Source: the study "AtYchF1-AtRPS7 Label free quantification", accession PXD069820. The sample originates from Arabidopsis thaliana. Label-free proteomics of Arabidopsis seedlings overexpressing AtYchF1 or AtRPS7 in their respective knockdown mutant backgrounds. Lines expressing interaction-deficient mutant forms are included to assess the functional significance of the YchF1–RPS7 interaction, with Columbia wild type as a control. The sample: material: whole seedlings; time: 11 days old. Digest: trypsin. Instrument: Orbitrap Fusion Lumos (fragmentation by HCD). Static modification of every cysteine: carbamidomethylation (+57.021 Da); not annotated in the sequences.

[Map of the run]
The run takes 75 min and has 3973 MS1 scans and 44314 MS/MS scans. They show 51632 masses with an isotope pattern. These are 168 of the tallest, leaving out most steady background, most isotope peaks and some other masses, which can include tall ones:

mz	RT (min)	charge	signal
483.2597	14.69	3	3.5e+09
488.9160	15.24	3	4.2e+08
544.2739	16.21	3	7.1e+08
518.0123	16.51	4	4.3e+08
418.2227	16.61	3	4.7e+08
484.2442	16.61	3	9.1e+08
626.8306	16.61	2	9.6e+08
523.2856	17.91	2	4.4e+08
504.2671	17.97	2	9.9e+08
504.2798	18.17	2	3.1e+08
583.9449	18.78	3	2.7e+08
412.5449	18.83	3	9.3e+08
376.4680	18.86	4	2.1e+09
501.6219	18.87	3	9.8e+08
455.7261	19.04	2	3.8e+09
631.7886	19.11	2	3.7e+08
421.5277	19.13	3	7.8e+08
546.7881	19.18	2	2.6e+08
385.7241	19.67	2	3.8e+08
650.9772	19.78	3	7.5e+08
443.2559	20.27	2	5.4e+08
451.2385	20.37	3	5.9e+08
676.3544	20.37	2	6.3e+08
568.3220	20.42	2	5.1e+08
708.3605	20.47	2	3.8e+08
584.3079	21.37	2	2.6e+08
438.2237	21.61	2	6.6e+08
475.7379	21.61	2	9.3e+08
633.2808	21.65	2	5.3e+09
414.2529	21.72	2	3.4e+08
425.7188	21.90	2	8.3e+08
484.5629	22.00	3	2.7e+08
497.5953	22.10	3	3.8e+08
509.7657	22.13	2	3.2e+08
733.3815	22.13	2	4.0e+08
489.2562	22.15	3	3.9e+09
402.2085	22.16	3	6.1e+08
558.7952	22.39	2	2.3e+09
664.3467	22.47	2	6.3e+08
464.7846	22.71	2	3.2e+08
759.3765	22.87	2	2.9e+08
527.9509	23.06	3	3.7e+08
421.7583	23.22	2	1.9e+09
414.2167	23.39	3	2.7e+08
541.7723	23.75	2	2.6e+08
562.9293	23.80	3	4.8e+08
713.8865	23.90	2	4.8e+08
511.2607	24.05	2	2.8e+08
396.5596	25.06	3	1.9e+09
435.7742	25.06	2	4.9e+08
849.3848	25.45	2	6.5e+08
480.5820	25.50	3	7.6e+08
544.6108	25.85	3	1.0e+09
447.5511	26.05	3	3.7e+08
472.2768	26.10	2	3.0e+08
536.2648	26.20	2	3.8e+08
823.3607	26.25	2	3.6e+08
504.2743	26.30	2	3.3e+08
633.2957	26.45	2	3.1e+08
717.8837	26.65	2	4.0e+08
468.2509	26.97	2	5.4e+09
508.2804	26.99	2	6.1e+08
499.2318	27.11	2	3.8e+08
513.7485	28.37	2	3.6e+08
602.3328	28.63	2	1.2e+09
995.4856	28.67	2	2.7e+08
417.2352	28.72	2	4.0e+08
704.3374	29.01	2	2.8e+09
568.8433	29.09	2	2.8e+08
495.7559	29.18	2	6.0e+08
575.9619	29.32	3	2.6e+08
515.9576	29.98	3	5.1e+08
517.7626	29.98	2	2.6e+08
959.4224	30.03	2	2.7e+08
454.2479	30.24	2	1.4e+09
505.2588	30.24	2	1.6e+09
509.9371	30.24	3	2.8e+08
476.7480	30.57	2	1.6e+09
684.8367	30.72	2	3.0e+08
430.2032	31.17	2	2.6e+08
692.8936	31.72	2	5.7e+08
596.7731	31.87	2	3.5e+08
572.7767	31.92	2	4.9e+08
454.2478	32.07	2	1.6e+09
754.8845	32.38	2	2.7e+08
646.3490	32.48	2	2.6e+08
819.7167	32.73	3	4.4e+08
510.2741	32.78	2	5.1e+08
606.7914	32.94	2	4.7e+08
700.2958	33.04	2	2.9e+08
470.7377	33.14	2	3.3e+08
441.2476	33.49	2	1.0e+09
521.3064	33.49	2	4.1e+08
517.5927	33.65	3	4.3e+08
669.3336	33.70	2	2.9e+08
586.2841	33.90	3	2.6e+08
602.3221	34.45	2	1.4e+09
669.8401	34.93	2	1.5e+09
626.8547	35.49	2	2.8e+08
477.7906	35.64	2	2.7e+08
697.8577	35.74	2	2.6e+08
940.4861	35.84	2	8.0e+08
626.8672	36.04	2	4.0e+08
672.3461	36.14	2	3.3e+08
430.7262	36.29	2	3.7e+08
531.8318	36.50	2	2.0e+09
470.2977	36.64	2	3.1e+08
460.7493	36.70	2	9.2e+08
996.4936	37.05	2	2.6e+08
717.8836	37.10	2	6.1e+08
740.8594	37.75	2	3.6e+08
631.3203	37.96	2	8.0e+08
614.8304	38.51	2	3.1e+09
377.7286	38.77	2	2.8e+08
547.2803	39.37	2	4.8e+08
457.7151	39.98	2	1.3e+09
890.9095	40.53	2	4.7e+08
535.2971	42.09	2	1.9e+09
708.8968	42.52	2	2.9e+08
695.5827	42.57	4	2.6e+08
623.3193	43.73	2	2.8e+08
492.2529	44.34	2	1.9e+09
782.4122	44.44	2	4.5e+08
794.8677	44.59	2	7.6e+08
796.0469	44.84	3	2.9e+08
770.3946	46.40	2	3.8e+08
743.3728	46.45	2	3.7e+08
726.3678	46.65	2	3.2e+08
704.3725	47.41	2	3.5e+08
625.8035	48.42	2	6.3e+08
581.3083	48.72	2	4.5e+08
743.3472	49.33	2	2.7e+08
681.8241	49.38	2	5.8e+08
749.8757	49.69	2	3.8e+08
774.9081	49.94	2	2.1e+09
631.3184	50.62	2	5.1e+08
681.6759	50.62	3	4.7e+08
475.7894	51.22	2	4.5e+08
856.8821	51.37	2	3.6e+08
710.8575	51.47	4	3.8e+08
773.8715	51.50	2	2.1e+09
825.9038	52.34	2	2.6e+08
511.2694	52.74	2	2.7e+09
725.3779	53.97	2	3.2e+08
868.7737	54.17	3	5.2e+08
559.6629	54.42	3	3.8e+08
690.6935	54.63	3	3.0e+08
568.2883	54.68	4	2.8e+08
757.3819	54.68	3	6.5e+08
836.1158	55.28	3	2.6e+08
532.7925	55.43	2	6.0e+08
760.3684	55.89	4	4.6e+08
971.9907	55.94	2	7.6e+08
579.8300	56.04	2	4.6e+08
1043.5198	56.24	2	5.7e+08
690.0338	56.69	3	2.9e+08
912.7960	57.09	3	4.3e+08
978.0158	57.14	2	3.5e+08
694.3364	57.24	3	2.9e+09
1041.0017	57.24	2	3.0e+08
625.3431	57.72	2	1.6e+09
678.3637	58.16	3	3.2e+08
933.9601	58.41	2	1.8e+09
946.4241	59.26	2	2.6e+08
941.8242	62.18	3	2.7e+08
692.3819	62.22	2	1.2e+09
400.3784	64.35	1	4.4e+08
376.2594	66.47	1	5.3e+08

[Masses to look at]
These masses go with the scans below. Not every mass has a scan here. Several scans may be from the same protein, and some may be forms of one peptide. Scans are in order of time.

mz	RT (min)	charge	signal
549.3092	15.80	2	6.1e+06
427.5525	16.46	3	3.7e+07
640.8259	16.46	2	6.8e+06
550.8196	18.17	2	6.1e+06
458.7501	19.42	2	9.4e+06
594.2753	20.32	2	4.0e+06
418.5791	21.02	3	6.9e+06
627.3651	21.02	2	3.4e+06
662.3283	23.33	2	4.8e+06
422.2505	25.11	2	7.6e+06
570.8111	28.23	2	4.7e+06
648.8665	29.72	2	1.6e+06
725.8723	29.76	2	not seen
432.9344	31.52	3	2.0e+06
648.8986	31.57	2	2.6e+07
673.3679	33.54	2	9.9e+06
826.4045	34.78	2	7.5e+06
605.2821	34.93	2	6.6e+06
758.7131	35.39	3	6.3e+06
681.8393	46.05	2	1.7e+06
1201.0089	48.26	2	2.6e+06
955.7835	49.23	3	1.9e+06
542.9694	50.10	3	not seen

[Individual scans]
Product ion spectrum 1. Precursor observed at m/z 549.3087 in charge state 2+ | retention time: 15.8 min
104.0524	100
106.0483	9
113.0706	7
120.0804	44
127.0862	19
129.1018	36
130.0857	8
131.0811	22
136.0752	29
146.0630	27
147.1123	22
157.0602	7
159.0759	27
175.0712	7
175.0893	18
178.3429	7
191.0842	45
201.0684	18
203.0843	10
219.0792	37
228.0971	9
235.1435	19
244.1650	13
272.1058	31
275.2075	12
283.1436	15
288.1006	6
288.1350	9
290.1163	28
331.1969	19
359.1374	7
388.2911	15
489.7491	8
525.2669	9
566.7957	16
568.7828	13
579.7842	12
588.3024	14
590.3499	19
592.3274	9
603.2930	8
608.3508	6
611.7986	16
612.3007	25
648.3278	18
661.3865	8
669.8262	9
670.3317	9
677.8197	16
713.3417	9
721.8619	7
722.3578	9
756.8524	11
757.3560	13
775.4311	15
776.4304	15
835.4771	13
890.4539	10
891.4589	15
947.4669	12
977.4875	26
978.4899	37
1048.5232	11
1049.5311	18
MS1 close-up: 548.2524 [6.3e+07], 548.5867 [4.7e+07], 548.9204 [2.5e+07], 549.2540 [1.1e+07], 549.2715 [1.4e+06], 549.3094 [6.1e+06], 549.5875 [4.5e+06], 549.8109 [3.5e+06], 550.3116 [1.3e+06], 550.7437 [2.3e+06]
Peak labels: 147.1123 [y1]; 244.1650 [y2]; 608.3508 [y5]; 835.4771 [y7]; 129.1018 [y1-H2O]; 130.0857 [y1-NH3]; 235.1435 [a2]; 136.0752 [imm Y]
Best match: YVNIHQVPK (probable, 90%)
Source protein: Large ribosomal subunit protein uL5c (RPL5, O04603)
Another precursor seems to contribute: MSAMSSASDNASDLKK (3+, m/z 548.25): 219.0792 [b2]; 275.2075 [y2]; 290.1163 [b3]; 388.2911 [y3]; 590.3499 [y5]; 661.3865 [y6]; 775.4311 [y7]; 890.4539 [y8]; 977.4875 [y9]; 1048.5232 [y10]

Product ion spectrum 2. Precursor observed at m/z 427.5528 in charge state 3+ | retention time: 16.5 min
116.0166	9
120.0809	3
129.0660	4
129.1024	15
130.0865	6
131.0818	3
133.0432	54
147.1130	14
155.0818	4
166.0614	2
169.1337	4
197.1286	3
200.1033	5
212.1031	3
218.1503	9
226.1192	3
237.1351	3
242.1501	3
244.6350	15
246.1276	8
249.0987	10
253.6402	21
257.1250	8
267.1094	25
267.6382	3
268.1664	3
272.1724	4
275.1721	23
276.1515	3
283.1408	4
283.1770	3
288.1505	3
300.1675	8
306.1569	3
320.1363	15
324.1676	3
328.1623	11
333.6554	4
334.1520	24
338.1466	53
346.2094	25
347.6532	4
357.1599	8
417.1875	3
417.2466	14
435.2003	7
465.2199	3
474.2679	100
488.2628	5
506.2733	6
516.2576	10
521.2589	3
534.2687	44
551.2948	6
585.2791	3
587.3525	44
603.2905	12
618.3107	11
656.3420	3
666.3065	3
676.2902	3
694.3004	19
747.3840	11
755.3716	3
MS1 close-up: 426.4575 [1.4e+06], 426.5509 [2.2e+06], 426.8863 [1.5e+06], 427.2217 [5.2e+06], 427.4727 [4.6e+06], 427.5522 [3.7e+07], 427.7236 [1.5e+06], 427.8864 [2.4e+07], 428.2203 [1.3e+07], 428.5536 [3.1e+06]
Peak labels: 147.1130 [y1]; 218.1503 [y2]; 275.1721 [y3]; 346.2094 [y4]; 417.2466 [y5]; 474.2679 [y6]; 587.3525 [y7]; 747.3840 [y8]; 267.1094 [b2]; 338.1466 [b3]; 435.2003 [b4]; 534.2687 [b5]; 267.6382 [b5^2]; 694.3004 [b6]; 347.6532 [b6^2]; 129.1024 [y1-H2O]; 130.0865 [y1-NH3]; 249.0987 [b2-H2O]; 320.1363 [b3-H2O]; 417.1875 [b4-H2O]; 516.2576 [b5-H2O]; 676.2902 [b6-H2O]; 506.2733 [a5]; 666.3065 [a6]; 129.0660 [internal-GA]; 169.1337 [internal-PV-CO]; 197.1286 [internal-PV]; 200.1033 [internal-GAA]; 242.1501 [internal-LGA]; 257.1250 [internal-GAAG]; 268.1664 [internal-APV]; 306.1569 [internal-HAP]; 357.1599 [internal-PVC]; 133.0432 [imm C(cam)]
Best match: EHAPVCLGAAGAK (secure, 99%)
Source protein: 3-isopropylmalate dehydratase small subunit 1 (SSU1, Q9ZW85) (or a close relative)

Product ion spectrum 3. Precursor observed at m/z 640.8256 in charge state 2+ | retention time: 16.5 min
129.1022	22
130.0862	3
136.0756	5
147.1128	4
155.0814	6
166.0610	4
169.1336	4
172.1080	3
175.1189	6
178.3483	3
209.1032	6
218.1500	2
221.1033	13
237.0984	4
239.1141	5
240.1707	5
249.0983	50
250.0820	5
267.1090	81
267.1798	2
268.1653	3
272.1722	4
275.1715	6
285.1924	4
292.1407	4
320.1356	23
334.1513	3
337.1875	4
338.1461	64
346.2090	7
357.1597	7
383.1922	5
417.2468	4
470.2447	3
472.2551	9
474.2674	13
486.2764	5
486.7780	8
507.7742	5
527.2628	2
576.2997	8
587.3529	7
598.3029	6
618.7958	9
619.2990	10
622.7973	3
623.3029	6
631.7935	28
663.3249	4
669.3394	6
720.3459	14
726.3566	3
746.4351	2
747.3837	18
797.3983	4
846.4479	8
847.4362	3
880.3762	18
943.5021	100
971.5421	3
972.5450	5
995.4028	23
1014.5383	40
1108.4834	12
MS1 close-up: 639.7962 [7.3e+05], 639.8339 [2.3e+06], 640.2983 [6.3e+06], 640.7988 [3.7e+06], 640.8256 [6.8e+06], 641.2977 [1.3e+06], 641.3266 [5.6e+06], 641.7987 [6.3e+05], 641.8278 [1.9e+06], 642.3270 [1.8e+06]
Same neutral mass as scan 2, in a different charge state and at about the same time. Recurring here: that scan's y1, y2, y3, y4, y5, y6, y7 and y8.
Peak labels: 147.1128 [y1]; 218.1500 [y2]; 275.1715 [y3]; 346.2090 [y4]; 417.2468 [y5]; 474.2674 [y6]; 587.3529 [y7]; 747.3837 [y8]; 846.4479 [y9]; 943.5021 [y10]; 472.2551 [y10^2]; 1014.5383 [y11]; 507.7742 [y11^2]; 576.2997 [y12^2]; 267.1090 [b2]; 338.1461 [b3]; 129.1022 [y1-H2O]; 130.0862 [y1-NH3]; 249.0983 [b2-H2O]; 320.1356 [b3-H2O]; 239.1141 [a2]; 209.1032 [internal-HA]; 268.1653 [internal-APV]; 357.1597 [internal-PVC]; 470.2447 [internal-PVCL]; 527.2628 [internal-PVCLG]; 598.3029 [internal-PVCLGA]
Best match: EHAPVCLGAAGAK (secure, 99%)
Source protein: 3-isopropylmalate dehydratase small subunit 1 (SSU1, Q9ZW85) (or a close relative)

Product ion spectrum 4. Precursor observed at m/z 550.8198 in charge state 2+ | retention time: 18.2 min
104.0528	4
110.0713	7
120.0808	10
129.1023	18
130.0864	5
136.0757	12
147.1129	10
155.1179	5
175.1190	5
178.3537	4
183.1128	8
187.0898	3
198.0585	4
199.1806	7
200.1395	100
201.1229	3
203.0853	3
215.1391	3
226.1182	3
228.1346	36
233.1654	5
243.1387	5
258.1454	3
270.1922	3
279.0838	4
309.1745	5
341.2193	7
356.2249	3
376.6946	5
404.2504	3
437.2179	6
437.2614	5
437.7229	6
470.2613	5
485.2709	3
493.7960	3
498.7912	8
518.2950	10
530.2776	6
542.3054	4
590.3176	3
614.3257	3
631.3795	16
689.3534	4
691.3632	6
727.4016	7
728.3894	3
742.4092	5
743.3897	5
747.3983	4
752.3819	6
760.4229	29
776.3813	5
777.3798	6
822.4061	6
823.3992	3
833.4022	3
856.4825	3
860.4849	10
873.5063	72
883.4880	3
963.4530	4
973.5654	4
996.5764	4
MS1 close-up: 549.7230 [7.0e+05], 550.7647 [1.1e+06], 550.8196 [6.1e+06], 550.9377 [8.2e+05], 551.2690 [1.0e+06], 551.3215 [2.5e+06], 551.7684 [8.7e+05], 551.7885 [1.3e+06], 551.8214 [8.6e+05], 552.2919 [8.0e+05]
Peak labels: 147.1129 [y1]; 404.2504 [y3]; 518.2950 [y4]; 631.3795 [y5]; 760.4229 [y6]; 873.5063 [y7]; 437.2614 [y7^2]; 493.7960 [y8^2]; 228.1346 [b2]; 341.2193 [b3]; 470.2613 [b4]; 129.1023 [y1-H2O]; 130.0864 [y1-NH3]; 258.1454 [y2-H2O]; 742.4092 [y6-H2O]; 743.3897 [y6-NH3]; 856.4825 [y7-NH3]; 200.1395 [a2]; 542.3054 [precursor-NH3^2]; 485.2709 [internal-EINK]
Best match: NILEINKEK (secure, 99%)
Source protein: Delta(24)-sterol reductase (DIM, Q39085)

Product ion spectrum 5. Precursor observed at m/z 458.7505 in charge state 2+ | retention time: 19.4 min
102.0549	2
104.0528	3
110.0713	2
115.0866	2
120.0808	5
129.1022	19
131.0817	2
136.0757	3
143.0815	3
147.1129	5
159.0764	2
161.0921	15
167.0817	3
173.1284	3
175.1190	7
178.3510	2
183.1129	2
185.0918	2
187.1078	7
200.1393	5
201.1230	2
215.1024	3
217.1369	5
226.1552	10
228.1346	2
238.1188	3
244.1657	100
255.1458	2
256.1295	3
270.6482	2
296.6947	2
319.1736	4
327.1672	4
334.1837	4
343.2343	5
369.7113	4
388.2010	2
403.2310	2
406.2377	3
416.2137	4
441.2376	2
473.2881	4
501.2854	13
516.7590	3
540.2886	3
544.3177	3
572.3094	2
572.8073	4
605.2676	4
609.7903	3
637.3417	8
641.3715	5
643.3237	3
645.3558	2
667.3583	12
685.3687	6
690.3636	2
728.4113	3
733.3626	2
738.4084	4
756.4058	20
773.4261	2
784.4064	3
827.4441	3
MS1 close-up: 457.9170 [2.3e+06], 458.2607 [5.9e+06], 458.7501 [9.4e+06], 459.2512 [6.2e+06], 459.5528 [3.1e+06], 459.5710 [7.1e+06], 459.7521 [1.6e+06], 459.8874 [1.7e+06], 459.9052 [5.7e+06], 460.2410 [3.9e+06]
Peak labels: 161.0921 [y2]; 416.2137 [y5]; 200.1393 [b2]; 388.2010 [b4]; 501.2854 [b5]; 685.3687 [b7]; 756.4058 [b8]; 827.4441 [b9]; 143.0815 [y2-H2O]; 183.1129 [b2-NH3]; 667.3583 [b7-H2O]; 334.1837 [b7-H2O^2]; 473.2881 [a5]; 728.4113 [a8]; 238.1188 [internal-PSA-H2O]; 256.1295 [internal-PSA]; 327.1672 [internal-PSAA]; 104.0528 [imm M]
Best match: KAGMIPSAAA (secure, 99%)
Source protein: 3-isopropylmalate dehydratase small subunit 1 (SSU1, Q9ZW85)
Another precursor seems to contribute: KFTSEFPHVER (3+, m/z 459.57): 175.1190 [y1]; 403.2310 [y3]; 540.2886 [y4]; 637.3417 [y5]; 784.4064 [y6]

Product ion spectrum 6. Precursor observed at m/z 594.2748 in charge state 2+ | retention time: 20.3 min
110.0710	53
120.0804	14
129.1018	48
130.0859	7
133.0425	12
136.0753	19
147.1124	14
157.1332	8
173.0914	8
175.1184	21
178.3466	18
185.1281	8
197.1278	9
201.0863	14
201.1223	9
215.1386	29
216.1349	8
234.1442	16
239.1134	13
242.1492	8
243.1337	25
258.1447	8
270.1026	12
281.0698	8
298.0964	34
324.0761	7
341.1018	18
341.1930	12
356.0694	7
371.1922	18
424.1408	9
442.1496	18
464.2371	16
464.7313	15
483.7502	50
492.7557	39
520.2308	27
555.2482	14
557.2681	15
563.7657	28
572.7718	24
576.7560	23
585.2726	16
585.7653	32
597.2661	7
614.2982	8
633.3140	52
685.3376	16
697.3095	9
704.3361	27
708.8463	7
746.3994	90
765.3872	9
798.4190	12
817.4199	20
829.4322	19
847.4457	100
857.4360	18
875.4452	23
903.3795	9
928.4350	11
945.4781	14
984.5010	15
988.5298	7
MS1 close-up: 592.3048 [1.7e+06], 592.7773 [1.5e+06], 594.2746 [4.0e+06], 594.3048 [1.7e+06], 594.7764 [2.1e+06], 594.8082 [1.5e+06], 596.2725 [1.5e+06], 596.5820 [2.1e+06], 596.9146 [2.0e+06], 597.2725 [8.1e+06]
Peak labels: 175.1184 [y1]; 520.2308 [y4]; 633.3140 [y5]; 746.3994 [y6]; 847.4457 [y7]; 984.5010 [y8]; 492.7557 [y8^2]; 341.1018 [b2]; 442.1496 [b3]; 829.4322 [y7-H2O]; 483.7502 [y8-H2O^2]; 424.1408 [b3-H2O]; 585.2726 [precursor-H2O^2]; 585.7653 [precursor-NH3^2]; 197.1278 [internal-TI-H2O]; 215.1386 [internal-TI]; 239.1134 [internal-HT]; 110.0710 [imm H]; 133.0425 [imm C(cam)]
Best match: [Carbamyl]-CHTILNCAR (probable, 90%)
Source protein: Succinate dehydrogenase [ubiquinone] iron-sulfur subunit 1, mitochondrial (SDH2-1, Q8LBZ7) (or a close relative)

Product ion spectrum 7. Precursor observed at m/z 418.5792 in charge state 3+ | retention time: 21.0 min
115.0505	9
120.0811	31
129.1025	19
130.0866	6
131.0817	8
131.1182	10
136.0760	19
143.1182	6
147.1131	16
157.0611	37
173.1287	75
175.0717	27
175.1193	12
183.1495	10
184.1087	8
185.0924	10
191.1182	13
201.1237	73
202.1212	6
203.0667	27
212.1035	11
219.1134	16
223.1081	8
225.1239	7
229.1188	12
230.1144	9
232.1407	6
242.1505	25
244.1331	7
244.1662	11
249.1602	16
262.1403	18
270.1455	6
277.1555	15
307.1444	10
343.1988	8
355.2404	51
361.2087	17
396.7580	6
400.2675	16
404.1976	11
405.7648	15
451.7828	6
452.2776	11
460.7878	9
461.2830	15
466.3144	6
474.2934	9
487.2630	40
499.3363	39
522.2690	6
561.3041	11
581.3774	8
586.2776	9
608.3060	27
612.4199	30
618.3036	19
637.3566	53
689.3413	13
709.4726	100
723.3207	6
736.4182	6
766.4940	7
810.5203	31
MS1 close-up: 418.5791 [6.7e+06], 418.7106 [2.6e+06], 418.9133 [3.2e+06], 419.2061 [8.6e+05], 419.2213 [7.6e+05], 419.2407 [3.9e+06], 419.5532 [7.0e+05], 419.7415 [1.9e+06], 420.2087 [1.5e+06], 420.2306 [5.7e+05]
Peak labels: 147.1131 [y1]; 244.1662 [y2]; 400.2675 [y3]; 499.3363 [y4]; 612.4199 [y5]; 709.4726 [y6]; 355.2404 [y6^2]; 810.5203 [y7]; 405.7648 [y7^2]; 203.0667 [b2]; 129.1025 [y1-H2O]; 130.0866 [y1-NH3]; 396.7580 [y7-H2O^2]; 460.7878 [y8-H2O^2]; 461.2830 [y8-NH3^2]; 175.0717 [a2]; 343.1988 [internal-LQT]; 466.3144 [internal-PLVR]
Best match: SDLQTPLVRPK (secure, 99%)
Source protein: Delta(24)-sterol reductase (DIM, Q39085)

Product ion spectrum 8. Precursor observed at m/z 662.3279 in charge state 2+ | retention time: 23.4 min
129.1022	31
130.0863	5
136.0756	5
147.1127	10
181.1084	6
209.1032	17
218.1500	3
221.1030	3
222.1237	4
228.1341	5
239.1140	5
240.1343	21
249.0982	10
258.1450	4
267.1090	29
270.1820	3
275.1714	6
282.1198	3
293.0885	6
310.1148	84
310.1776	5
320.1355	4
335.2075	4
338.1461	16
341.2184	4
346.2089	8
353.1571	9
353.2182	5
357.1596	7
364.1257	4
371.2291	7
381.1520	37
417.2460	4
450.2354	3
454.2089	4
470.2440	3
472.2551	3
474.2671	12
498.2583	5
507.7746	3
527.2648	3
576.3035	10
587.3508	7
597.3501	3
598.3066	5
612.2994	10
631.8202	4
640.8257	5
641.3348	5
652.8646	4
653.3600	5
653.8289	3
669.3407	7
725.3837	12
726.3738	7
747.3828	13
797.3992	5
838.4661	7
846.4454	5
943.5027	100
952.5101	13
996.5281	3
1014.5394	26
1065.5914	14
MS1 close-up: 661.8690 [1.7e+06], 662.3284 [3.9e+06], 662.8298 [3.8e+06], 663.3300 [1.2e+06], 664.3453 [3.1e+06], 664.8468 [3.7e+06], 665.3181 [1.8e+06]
Against scan 3, this peptide measures about 43.00 Da heavier. The peaks in common include scan 3's y7, y8, y9, y10, y10^2, y11, y11^2 and y12^2. Shifted by that mass: that scan's b2 to 310.1148, b3 to 381.1520.
Peak labels: 147.1127 [y1]; 218.1500 [y2]; 275.1714 [y3]; 346.2089 [y4]; 417.2460 [y5]; 474.2671 [y6]; 587.3508 [y7]; 747.3828 [y8]; 846.4454 [y9]; 943.5027 [y10]; 472.2551 [y10^2]; 1014.5394 [y11]; 507.7746 [y11^2]; 576.3035 [y12^2]; 310.1148 [b2]; 381.1520 [b3]; 454.2089 [b8^2]; 129.1022 [y1-H2O]; 130.0863 [y1-NH3]; 258.1450 [y3-NH3]; 282.1198 [a2]; 353.1571 [a3]; 181.1084 [internal-HA-CO]; 209.1032 [internal-HA]; 357.1596 [internal-PVC]; 470.2440 [internal-PVCL]; 527.2648 [internal-PVCLG]; 598.3066 [internal-PVCLGA]
Best match: [Carbamyl]-EHAPVCLGAAGAK (probable, 90%)
Source protein: 3-isopropylmalate dehydratase small subunit 1 (SSU1, Q9ZW85) (or a close relative)

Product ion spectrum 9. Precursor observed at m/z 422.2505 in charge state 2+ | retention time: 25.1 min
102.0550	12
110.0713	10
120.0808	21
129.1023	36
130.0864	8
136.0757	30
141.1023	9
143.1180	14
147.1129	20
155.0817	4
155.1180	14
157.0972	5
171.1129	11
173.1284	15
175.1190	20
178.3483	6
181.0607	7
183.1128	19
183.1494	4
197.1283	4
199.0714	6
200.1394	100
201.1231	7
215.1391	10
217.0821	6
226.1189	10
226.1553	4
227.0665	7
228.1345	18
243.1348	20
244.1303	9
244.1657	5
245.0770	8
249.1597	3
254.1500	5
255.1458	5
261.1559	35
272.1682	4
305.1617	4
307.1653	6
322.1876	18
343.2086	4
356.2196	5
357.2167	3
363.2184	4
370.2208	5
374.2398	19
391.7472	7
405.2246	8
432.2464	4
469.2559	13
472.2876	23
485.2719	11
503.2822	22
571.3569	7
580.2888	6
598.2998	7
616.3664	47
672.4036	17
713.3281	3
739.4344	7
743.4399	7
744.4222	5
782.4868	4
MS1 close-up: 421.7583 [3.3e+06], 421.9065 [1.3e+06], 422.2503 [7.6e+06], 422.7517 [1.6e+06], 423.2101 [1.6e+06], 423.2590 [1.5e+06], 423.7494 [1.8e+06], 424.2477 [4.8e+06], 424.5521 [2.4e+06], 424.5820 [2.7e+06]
Compared with scan 4, the neutral mass is about 257.14 Da lighter. Recurring here: scan 4's b2 and y1. Shifted by that mass: that scan's y4 to 261.1559 (y2 here), y5 to 374.2398 (y3 here), y6 to 503.2822 (y4 here), y7 to 616.3664 (y5 here).
Peak labels: 147.1129 [y1]; 261.1559 [y2]; 374.2398 [y3]; 503.2822 [y4]; 616.3664 [y5]; 228.1345 [b2]; 129.1023 [y1-H2O]; 130.0864 [y1-NH3]; 244.1303 [y2-NH3]; 357.2167 [y3-NH3]; 485.2719 [y4-H2O]; 356.2196 [y6-H2O^2]; 200.1394 [a2]; 102.0550 [imm E]
Best match: NILEINK (secure, 99%)
Source protein: Delta(24)-sterol reductase (DIM, Q39085)

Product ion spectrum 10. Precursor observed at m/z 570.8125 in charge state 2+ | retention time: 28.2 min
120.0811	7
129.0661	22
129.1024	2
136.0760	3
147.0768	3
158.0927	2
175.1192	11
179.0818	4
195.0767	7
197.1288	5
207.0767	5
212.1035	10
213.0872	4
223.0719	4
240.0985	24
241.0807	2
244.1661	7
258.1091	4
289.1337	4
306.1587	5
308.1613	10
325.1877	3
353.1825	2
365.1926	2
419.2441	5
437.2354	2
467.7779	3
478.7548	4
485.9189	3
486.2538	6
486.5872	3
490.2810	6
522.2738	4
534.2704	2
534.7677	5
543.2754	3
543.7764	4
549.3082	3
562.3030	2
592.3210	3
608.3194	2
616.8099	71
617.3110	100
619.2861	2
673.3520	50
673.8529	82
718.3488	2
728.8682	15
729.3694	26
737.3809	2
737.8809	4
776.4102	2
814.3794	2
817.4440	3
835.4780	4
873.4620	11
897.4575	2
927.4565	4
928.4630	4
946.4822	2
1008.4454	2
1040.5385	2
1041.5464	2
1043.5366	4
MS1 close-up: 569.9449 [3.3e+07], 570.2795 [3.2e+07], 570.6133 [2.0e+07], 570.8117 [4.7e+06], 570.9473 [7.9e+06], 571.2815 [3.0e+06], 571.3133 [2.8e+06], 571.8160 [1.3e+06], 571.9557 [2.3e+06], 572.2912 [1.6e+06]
Peak labels: no assignments
Best match: no confident match

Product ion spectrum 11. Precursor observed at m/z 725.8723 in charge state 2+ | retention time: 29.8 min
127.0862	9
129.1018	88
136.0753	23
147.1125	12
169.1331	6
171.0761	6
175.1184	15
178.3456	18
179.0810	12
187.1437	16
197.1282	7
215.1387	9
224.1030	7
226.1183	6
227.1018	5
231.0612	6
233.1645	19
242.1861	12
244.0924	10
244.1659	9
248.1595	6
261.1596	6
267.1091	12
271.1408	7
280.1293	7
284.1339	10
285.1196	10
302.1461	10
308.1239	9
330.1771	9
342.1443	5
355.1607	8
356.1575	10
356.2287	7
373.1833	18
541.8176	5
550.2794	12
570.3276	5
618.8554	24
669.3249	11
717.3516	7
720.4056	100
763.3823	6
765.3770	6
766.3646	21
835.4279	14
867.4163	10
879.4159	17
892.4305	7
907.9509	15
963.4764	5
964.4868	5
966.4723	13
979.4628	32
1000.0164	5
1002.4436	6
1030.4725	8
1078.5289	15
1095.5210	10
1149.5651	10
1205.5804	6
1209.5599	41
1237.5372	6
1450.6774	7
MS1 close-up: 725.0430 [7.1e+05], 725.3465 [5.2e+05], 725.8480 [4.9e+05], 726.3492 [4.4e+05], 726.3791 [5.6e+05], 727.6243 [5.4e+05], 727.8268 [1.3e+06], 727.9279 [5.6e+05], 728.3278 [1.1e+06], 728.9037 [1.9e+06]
Peak labels: 175.1184 [y1]; 720.4056 [y6]; 835.4279 [y7]; 966.4723 [y8]; 1095.5210 [y9]; 1209.5599 [y10]; 669.3249 [y11^2]; 242.1861 [b2]; 356.2287 [b3]; 717.3516 [precursor-NH3^2]
Best match: IKNEMDPSLTFR (secure, 99%)
Source protein: Succinate dehydrogenase [ubiquinone] iron-sulfur subunit 1, mitochondrial (SDH2-1, Q8LBZ7) (or a close relative)

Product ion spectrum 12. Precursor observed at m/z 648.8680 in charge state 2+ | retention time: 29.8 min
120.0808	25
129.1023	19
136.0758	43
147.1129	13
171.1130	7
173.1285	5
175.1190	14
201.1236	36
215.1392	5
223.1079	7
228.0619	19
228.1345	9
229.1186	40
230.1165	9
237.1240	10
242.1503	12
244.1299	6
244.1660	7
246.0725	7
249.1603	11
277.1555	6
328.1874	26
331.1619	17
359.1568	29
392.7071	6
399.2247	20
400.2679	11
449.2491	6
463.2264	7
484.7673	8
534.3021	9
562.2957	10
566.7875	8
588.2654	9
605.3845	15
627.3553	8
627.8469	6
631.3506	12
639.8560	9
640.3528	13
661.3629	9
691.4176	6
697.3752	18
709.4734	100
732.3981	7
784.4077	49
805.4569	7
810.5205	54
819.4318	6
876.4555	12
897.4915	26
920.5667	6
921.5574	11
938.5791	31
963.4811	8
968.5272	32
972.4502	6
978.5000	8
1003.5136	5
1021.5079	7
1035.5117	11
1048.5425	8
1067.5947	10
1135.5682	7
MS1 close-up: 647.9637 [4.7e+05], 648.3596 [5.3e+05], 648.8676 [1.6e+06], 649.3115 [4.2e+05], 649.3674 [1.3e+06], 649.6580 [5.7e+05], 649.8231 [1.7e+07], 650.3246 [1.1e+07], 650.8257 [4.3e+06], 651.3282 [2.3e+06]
Against scan 7, the neutral mass is about 43.01 Da heavier. Recurring here: that scan's y1, y2, y3, y6 and y7. Moved by the same mass: scan 7's b2 to 246.0725.
Peak labels: 147.1129 [y1]; 244.1660 [y2]; 400.2679 [y3]; 709.4734 [y6]; 810.5205 [y7]; 938.5791 [y8]; 246.0725 [b2]; 359.1568 [b3]; 588.2654 [b5]; 129.1023 [y1-H2O]; 920.5667 [y8-H2O]; 921.5574 [y8-NH3]; 228.0619 [b2-H2O]; 331.1619 [a3]; 640.3528 [precursor-NH3^2]
Best match: [Carbamyl]-SDLQTPLVRPK (favoured, 80%) / anything else (outside chance, 20%)
Source protein: Delta(24)-sterol reductase (DIM, Q39085), if the peptide is right

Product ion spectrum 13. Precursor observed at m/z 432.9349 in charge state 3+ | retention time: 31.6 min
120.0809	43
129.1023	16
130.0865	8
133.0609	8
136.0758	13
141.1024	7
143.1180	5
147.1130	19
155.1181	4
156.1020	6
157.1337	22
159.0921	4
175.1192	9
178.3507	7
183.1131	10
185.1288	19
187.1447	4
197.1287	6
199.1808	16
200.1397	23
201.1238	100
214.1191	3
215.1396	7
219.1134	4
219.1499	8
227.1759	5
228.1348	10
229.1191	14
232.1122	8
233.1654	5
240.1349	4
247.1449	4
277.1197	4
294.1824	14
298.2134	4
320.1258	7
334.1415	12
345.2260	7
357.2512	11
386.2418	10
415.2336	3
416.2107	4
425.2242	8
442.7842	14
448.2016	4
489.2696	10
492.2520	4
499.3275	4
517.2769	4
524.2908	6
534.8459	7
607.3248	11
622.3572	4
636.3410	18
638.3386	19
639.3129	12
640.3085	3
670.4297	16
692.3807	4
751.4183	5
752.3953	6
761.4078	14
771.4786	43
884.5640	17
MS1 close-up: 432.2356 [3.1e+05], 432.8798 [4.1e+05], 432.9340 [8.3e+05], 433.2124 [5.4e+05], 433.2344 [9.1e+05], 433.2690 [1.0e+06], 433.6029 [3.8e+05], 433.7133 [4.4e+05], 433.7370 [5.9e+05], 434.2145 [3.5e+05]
Peak labels: 147.1130 [y1]; 357.2512 [y3]; 670.4297 [y6]; 771.4786 [y7]; 386.2418 [y7^2]; 884.5640 [y8]; 442.7842 [y8^2]; 499.3275 [y9^2]; 534.8459 [y10^2]; 229.1191 [b2]; 129.1023 [y1-H2O]; 130.0865 [y1-NH3]; 201.1238 [a2]; 298.2134 [internal-IAL]; 415.2336 [internal-TGQK]
Best match: DIALITGQKPIK (secure, 99%)
Source protein: Large ribosomal subunit protein uL5c (RPL5, O04603)
Another precursor seems to contribute: NLNVMFK (2+, m/z 433.23): 228.1348 [b2]; 294.1824 [y2]; 425.2242 [y3]; 524.2908 [y4]; 638.3386 [y5]; 751.4183 [y6]

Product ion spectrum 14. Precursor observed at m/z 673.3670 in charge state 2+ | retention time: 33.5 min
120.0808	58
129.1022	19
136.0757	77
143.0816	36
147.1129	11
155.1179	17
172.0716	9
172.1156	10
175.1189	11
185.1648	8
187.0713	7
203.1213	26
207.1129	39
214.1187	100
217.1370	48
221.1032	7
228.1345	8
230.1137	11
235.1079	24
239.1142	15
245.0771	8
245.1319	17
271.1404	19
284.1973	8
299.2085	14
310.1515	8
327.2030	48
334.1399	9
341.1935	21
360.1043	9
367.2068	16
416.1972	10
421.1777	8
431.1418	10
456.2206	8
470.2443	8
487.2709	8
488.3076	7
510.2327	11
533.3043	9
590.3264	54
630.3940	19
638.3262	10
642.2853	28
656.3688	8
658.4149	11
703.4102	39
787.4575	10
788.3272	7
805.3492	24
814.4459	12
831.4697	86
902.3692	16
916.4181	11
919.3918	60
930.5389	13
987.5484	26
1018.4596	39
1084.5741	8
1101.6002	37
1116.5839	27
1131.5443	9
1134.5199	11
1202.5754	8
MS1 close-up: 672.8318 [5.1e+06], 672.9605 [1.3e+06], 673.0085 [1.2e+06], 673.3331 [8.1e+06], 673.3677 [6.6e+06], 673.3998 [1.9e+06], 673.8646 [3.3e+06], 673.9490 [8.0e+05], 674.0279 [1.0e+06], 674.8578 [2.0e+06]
Peak labels: 175.1189 [y1]; 533.3043 [y5]; 590.3264 [y6]; 703.4102 [y7]; 831.4697 [y8]; 930.5389 [y9]; 1101.6002 [y11]; 245.1319 [b2]; 416.1972 [b4]; 814.4459 [y8-NH3]; 1084.5741 [y11-NH3]; 217.1370 [a2]; 228.1345 [internal-LGG]; 271.1404 [internal-NGV]
Best match: MLNGVQLGGTTVR (secure, 99%)
Source protein: Polyadenylate-binding protein RBP45B (RBP45B, Q9SAB3)

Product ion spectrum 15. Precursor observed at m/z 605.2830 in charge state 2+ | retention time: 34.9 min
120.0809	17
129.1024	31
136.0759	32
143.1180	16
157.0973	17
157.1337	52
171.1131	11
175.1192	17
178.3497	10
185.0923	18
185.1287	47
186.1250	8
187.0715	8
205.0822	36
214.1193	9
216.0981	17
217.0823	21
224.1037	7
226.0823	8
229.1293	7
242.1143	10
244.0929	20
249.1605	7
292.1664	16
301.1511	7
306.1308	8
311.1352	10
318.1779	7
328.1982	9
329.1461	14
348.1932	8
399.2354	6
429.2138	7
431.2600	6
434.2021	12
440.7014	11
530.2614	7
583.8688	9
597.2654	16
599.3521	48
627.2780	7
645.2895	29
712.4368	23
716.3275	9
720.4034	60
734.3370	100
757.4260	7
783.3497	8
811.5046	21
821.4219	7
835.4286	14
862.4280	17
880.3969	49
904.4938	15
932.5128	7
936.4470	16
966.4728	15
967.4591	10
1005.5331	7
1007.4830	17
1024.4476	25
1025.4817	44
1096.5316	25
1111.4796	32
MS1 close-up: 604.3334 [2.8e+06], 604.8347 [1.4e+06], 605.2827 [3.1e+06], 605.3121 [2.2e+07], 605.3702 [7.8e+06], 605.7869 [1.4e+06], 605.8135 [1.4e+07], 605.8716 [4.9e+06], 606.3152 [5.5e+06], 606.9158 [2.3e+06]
Against scan 11, this peptide measures about 241.18 Da lighter. Shared peaks include that scan's y1, y6, y7 and y8.
Peak labels: 175.1192 [y1]; 720.4034 [y6]; 835.4286 [y7]; 966.4728 [y8]; 244.0929 [b2]; 226.0823 [b2-H2O]; 216.0981 [a2]; 120.0809 [imm F]
Best match: NEMDPSLTFR (probable, 90%)
Source protein: Succinate dehydrogenase [ubiquinone] iron-sulfur subunit 1, mitochondrial (SDH2-1, Q8LBZ7) (or a close relative)

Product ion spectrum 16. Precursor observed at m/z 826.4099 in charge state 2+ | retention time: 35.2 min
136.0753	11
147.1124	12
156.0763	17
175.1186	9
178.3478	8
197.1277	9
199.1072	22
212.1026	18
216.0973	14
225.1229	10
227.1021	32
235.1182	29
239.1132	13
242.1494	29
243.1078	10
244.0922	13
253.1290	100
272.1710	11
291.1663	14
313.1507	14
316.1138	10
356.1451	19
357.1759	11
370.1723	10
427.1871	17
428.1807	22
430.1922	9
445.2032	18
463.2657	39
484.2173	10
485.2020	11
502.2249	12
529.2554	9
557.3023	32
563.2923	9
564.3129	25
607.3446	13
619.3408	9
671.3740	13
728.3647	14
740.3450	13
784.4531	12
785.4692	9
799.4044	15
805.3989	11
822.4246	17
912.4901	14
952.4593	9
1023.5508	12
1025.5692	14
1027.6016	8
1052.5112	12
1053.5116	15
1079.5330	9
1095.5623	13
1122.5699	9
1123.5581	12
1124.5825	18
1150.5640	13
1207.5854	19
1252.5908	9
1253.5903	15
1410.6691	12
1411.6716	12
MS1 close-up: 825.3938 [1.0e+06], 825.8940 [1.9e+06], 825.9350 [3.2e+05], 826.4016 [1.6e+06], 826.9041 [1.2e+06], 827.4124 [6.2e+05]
Peak labels: 156.0763 [y1]; 253.1290 [y2]; 463.2657 [y4]; 564.3129 [y5]; 1095.5623 [y10]; 1410.6691 [y13]; 242.1494 [b2]; 357.1759 [b3]; 235.1182 [y2-H2O]; 225.1229 [b2-NH3]; 316.1138 [internal-DEA]; 1411.6716 [y13 isotope]
Best match: IQDEASETTITPLPH (secure, 99%)
Source protein: Succinate dehydrogenase [ubiquinone] iron-sulfur subunit 1, mitochondrial (SDH2-1, Q8LBZ7)

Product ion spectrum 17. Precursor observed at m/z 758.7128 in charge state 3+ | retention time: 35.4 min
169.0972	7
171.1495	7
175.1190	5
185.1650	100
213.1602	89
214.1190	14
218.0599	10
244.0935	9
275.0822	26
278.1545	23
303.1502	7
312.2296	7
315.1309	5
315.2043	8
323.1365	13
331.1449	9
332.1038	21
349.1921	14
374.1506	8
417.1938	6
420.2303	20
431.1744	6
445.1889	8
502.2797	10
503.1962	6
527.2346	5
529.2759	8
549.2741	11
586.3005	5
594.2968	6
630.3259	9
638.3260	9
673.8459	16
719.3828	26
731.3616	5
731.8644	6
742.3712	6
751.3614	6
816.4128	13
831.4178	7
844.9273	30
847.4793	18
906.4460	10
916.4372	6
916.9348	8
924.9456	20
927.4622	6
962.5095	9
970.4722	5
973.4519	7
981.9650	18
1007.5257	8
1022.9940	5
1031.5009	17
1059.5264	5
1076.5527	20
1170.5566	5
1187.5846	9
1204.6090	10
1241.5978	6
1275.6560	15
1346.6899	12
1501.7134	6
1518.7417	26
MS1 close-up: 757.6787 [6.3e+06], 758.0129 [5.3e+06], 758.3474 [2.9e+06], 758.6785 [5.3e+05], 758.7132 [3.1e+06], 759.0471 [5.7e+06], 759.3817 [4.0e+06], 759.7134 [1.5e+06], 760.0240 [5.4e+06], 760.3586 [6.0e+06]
Peak labels: 278.1545 [y2]; 349.1921 [y3]; 420.2303 [y4]; 549.2741 [y5]; 719.3828 [y7]; 847.4793 [y8]; 962.5095 [y9]; 1076.5527 [y10]; 1204.6090 [y11]; 1275.6560 [y12]; 638.3260 [y12^2]; 1346.6899 [y13]; 673.8459 [y13^2]; 731.3616 [y14^2]; 1518.7417 [y15]; 816.4128 [y16^2]; 844.9273 [y17^2]; 924.9456 [y18^2]; 981.9650 [y19^2]; 1031.5009 [y20^2]; 213.1602 [b2]; 312.2296 [b3]; 586.3005 [b5]; 1059.5264 [y10-NH3]; 1187.5846 [y11-NH3]; 594.2968 [y11-NH3^2]; 1501.7134 [y15-NH3]; 751.3614 [y15-NH3^2]; 916.4372 [y18-NH3^2]; 973.4519 [y19-NH3^2]; 1022.9940 [y20-NH3^2]; 185.1650 [a2]; 214.1190 [internal-VN]; 218.0599 [internal-CG]; 244.0935 [internal-GDA]; 275.0822 [internal-NC]; 315.1309 [internal-GDAA]; 331.1449 [internal-CGI]; 332.1038 [internal-NCG]; 374.1506 [internal-VNC]; 431.1744 [internal-VNCG]; 445.1889 [internal-NCGI]; 731.8644 [y14^2 isotope]; 916.9348 [y18-NH3^2 isotope]
Best match: IVVNCGIGDAAQNDKGLEAAMK (secure, 99%)
Source protein: Large ribosomal subunit protein uL5c (RPL5, O04603)

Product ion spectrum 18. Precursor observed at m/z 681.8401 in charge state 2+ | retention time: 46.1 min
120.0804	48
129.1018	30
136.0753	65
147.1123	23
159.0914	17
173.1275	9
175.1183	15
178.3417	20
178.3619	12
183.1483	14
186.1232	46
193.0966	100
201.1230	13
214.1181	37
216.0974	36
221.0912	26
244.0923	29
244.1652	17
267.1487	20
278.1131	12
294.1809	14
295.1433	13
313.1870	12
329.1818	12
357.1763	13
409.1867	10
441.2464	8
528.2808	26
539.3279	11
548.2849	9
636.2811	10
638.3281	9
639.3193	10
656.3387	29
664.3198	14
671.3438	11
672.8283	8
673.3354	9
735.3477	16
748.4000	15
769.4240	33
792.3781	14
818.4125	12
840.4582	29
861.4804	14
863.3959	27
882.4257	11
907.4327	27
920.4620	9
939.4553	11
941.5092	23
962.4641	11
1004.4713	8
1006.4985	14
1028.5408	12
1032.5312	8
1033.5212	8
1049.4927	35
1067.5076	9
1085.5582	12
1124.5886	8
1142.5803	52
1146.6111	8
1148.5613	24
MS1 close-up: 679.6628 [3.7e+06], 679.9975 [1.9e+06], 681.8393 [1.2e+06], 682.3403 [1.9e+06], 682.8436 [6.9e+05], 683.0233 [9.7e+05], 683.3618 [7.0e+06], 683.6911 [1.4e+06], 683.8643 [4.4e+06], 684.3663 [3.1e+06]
Peak labels: 147.1123 [y1]; 294.1809 [y2]; 441.2464 [y3]; 528.2808 [y4]; 656.3387 [y5]; 769.4240 [y6]; 840.4582 [y7]; 941.5092 [y8]; 1028.5408 [y9]; 1085.5582 [y10]; 1142.5803 [y11]; 221.0912 [b2]; 278.1131 [b3]; 129.1018 [y1-H2O]; 638.3281 [y5-H2O]; 193.0966 [a2]; 672.8283 [precursor-H2O^2]; 216.0974 [internal-QS]; 267.1487 [internal-FF-CO]; 295.1433 [internal-FF]; 313.1870 [internal-AIQ]; 329.1818 [internal-IQS]; 120.0804 [imm F]; 136.0753 [imm Y]; 673.3354 [precursor-H2O^2 isotope]
Best match: GYGGSTAIQSFFK (secure, 99%)
Source protein: B3 domain-containing protein REM19 (REM19, Q9XIB5)

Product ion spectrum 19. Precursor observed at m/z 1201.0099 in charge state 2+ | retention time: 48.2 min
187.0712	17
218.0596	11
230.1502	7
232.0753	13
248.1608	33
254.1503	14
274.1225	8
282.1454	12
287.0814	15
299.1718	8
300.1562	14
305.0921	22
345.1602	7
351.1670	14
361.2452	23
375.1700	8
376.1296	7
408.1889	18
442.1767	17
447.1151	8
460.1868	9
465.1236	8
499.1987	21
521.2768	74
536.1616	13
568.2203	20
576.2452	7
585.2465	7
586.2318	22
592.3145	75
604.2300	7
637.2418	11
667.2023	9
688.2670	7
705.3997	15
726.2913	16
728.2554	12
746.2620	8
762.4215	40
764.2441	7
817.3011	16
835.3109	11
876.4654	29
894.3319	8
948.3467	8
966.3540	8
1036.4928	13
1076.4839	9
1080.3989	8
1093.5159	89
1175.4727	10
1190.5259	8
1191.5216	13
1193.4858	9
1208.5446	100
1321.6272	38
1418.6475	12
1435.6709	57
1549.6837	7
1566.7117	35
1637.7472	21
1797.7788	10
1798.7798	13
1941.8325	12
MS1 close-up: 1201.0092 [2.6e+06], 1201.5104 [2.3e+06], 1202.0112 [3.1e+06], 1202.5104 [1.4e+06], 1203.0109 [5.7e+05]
Peak labels: 248.1608 [y2]; 361.2452 [y3]; 521.2768 [y4]; 592.3145 [y5]; 705.3997 [y6]; 762.4215 [y7]; 876.4654 [y8]; 1036.4928 [y9]; 1093.5159 [y10]; 1208.5446 [y11]; 1321.6272 [y12]; 1435.6709 [y13]; 1566.7117 [y14]; 1637.7472 [y15]; 1797.7788 [y16]; 1941.8325 [y18]; 187.0712 [b2]; 300.1562 [b3]; 460.1868 [b4]; 835.3109 [b8]; 966.3540 [b9]; 1080.3989 [b10]; 1193.4858 [b11]; 230.1502 [y2-H2O]; 1076.4839 [y10-NH3]; 1190.5259 [y11-H2O]; 1191.5216 [y11-NH3]; 1418.6475 [y13-NH3]; 1549.6837 [y14-NH3]; 282.1454 [b3-H2O]; 442.1767 [b4-H2O]; 499.1987 [b5-H2O]; 586.2318 [b6-H2O]; 746.2620 [b7-H2O]; 817.3011 [b8-H2O]; 948.3467 [b9-H2O]; 1175.4727 [b11-H2O]; 218.0596 [internal-CG]; 232.0753 [internal-CA]; 274.1225 [internal-IC]; 287.0814 [internal-CGS-H2O]; 305.0921 [internal-CGS]; 345.1602 [internal-LAC]; 375.1700 [internal-CLT]; 376.1296 [internal-GSCA]; 465.1236 [internal-CGSC]; 1798.7798 [y16 isotope]
Best match: EGICGSCAMNIDGCNGLACLTK (secure, 99%)
Source protein: Succinate dehydrogenase [ubiquinone] iron-sulfur subunit 1, mitochondrial (SDH2-1, Q8LBZ7) (or a close relative)

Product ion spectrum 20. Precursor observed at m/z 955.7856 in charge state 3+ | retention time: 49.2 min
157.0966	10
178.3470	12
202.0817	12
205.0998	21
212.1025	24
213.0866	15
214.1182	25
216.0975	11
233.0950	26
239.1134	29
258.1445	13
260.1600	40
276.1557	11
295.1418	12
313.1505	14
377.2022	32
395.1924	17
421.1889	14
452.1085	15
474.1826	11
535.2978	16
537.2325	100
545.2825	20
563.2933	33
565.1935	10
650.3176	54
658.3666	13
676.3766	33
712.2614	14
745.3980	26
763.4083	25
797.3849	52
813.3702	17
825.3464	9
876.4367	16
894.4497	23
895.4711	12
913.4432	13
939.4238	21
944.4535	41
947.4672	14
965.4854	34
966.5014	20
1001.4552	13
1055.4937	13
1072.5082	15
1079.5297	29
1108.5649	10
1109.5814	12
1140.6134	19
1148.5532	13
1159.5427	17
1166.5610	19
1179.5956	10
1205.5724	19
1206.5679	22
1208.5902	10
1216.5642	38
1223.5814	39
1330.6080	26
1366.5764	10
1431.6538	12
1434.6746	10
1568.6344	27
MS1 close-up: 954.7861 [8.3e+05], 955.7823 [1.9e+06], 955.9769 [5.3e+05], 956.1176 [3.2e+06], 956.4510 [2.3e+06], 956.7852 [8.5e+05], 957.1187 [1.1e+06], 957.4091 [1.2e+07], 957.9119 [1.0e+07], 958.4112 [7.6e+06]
Peak labels: 276.1557 [y2]; 377.2022 [y3]; 537.2325 [y4]; 650.3176 [y5]; 797.3849 [y6]; 944.4535 [y7]; 1072.5082 [y8]; 1159.5427 [y9]; 1216.5642 [y10]; 1330.6080 [y11]; 1431.6538 [y12]; 239.1134 [b2]; 563.2933 [b6]; 676.3766 [b7]; 763.4083 [b8]; 894.4497 [b9]; 965.4854 [b10]; 1079.5297 [b11]; 1166.5610 [b12]; 1223.5814 [b13]; 1434.6746 [b15]; 258.1445 [y2-H2O]; 1055.4937 [y8-NH3]; 813.3702 [y14-NH3^2]; 545.2825 [b6-H2O]; 658.3666 [b7-H2O]; 745.3980 [b8-H2O]; 876.4367 [b9-H2O]; 947.4672 [b10-H2O]; 1148.5532 [b12-H2O]; 1205.5724 [b13-H2O]; 535.2978 [a6]; 202.0817 [internal-NS]; 212.1025 [internal-PN]; 216.0975 [internal-NT]; 295.1418 [internal-FF]; 313.1505 [internal-PNT]; 421.1889 [internal-FIC]; 1206.5679 [b13-H2O isotope]
Best match: HTGPGILSMANSGPNTNGSQFFICTEK (secure, 99%)
Source protein: Peptidyl-prolyl cis-trans isomerase CYP19-3 (CYP19-3, Q38867)

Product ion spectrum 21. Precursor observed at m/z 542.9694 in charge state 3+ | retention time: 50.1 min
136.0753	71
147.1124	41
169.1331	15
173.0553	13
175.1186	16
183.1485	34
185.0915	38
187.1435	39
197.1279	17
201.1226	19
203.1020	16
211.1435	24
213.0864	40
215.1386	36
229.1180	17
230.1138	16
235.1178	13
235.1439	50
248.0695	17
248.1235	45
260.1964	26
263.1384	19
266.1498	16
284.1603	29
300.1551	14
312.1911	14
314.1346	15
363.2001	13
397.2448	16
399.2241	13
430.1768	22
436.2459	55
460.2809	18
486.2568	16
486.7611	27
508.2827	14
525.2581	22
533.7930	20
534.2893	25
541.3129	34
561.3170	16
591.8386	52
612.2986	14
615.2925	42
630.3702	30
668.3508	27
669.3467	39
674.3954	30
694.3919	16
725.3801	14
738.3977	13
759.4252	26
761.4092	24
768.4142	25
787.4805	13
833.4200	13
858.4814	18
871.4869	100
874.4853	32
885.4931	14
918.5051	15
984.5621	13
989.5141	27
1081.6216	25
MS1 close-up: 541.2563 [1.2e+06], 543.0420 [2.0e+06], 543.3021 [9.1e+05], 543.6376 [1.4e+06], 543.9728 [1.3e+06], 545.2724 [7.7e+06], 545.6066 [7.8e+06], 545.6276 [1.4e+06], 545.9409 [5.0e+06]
Peak labels: 147.1124 [y1]; 260.1964 [y2]; 871.4869 [y7]; 436.2459 [y7^2]; 984.5621 [y8]; 1081.6216 [y9]; 541.3129 [y9^2]; 591.8386 [y10^2]; 213.0864 [b2-H2O]; 314.1346 [b3-H2O]; 738.3977 [b7-H2O]; 486.7611 [b9-H2O^2]; 203.1020 [a2]; 312.1911 [internal-ITP]; 612.2986 [internal-PHMFV]; 725.3801 [internal-PHMFVI]
Best match: ETTITPLPHMFVIK (probable, 90%)
Source protein: Succinate dehydrogenase [ubiquinone] iron-sulfur subunit 1, mitochondrial (SDH2-1, Q8LBZ7) (or a close relative)

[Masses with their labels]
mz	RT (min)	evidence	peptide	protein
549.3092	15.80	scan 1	YVNIHQVPK	RPL5
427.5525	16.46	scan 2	EHAPVCLGAAGAK	SSU1 (or a close relative)
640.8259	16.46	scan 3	EHAPVCLGAAGAK	SSU1 (or a close relative)
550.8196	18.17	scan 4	NILEINKEK	DIM
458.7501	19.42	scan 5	KAGMIPSAAA	SSU1
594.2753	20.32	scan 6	[Carbamyl]-CHTILNCAR	SDH2-1 (or a close relative)
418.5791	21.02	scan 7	SDLQTPLVRPK	DIM
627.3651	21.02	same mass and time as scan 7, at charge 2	SDLQTPLVRPK	DIM
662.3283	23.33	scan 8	[Carbamyl]-EHAPVCLGAAGAK	SSU1 (or a close relative)
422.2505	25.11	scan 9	NILEINK	DIM
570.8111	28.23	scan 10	not assigned	-
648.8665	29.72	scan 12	[Carbamyl]-SDLQTPLVRPK (uncertain)	DIM, if the peptide is right
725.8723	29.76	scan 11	IKNEMDPSLTFR	SDH2-1 (or a close relative)
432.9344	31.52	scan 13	DIALITGQKPIK	RPL5
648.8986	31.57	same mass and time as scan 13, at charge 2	DIALITGQKPIK	RPL5
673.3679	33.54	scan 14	MLNGVQLGGTTVR	RBP45B
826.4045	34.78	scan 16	IQDEASETTITPLPH	SDH2-1
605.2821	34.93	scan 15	NEMDPSLTFR	SDH2-1 (or a close relative)
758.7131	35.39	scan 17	IVVNCGIGDAAQNDKGLEAAMK	RPL5
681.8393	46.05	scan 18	GYGGSTAIQSFFK	REM19
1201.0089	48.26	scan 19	EGICGSCAMNIDGCNGLACLTK	SDH2-1 (or a close relative)
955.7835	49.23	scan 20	HTGPGILSMANSGPNTNGSQFFICTEK	CYP19-3
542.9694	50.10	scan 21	ETTITPLPHMFVIK	SDH2-1 (or a close relative)

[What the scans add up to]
- Scans 1, 13 and 17: 3 peptides of Large ribosomal subunit protein uL5c (RPL5, O04603). These scans cover residues 77-85 and 89-122 of its 262 residues.
- Scans 2, 3, 5 and 8: 2 peptides of 3-isopropylmalate dehydratase small subunit 1 (SSU1, Q9ZW85). These scans cover residues 147-159 and 242-251 of its 251 residues. 1 of the peptides could also come from a close relative.
- Scans 4, 7 and 9: 3 peptides of Delta(24)-sterol reductase (DIM, Q39085). These scans cover residues 2-12 and 117-125 of its 561 residues. Scan 12 may belong here too.
- Scans 6, 11, 15, 16, 19 and 21: 6 peptides of Succinate dehydrogenase [ubiquinone] iron-sulfur subunit 1, mitochondrial (SDH2-1, Q8LBZ7). These scans cover residues 88-99, 104-145 and 251-259 of its 279 residues. 5 of the peptides could also come from a close relative.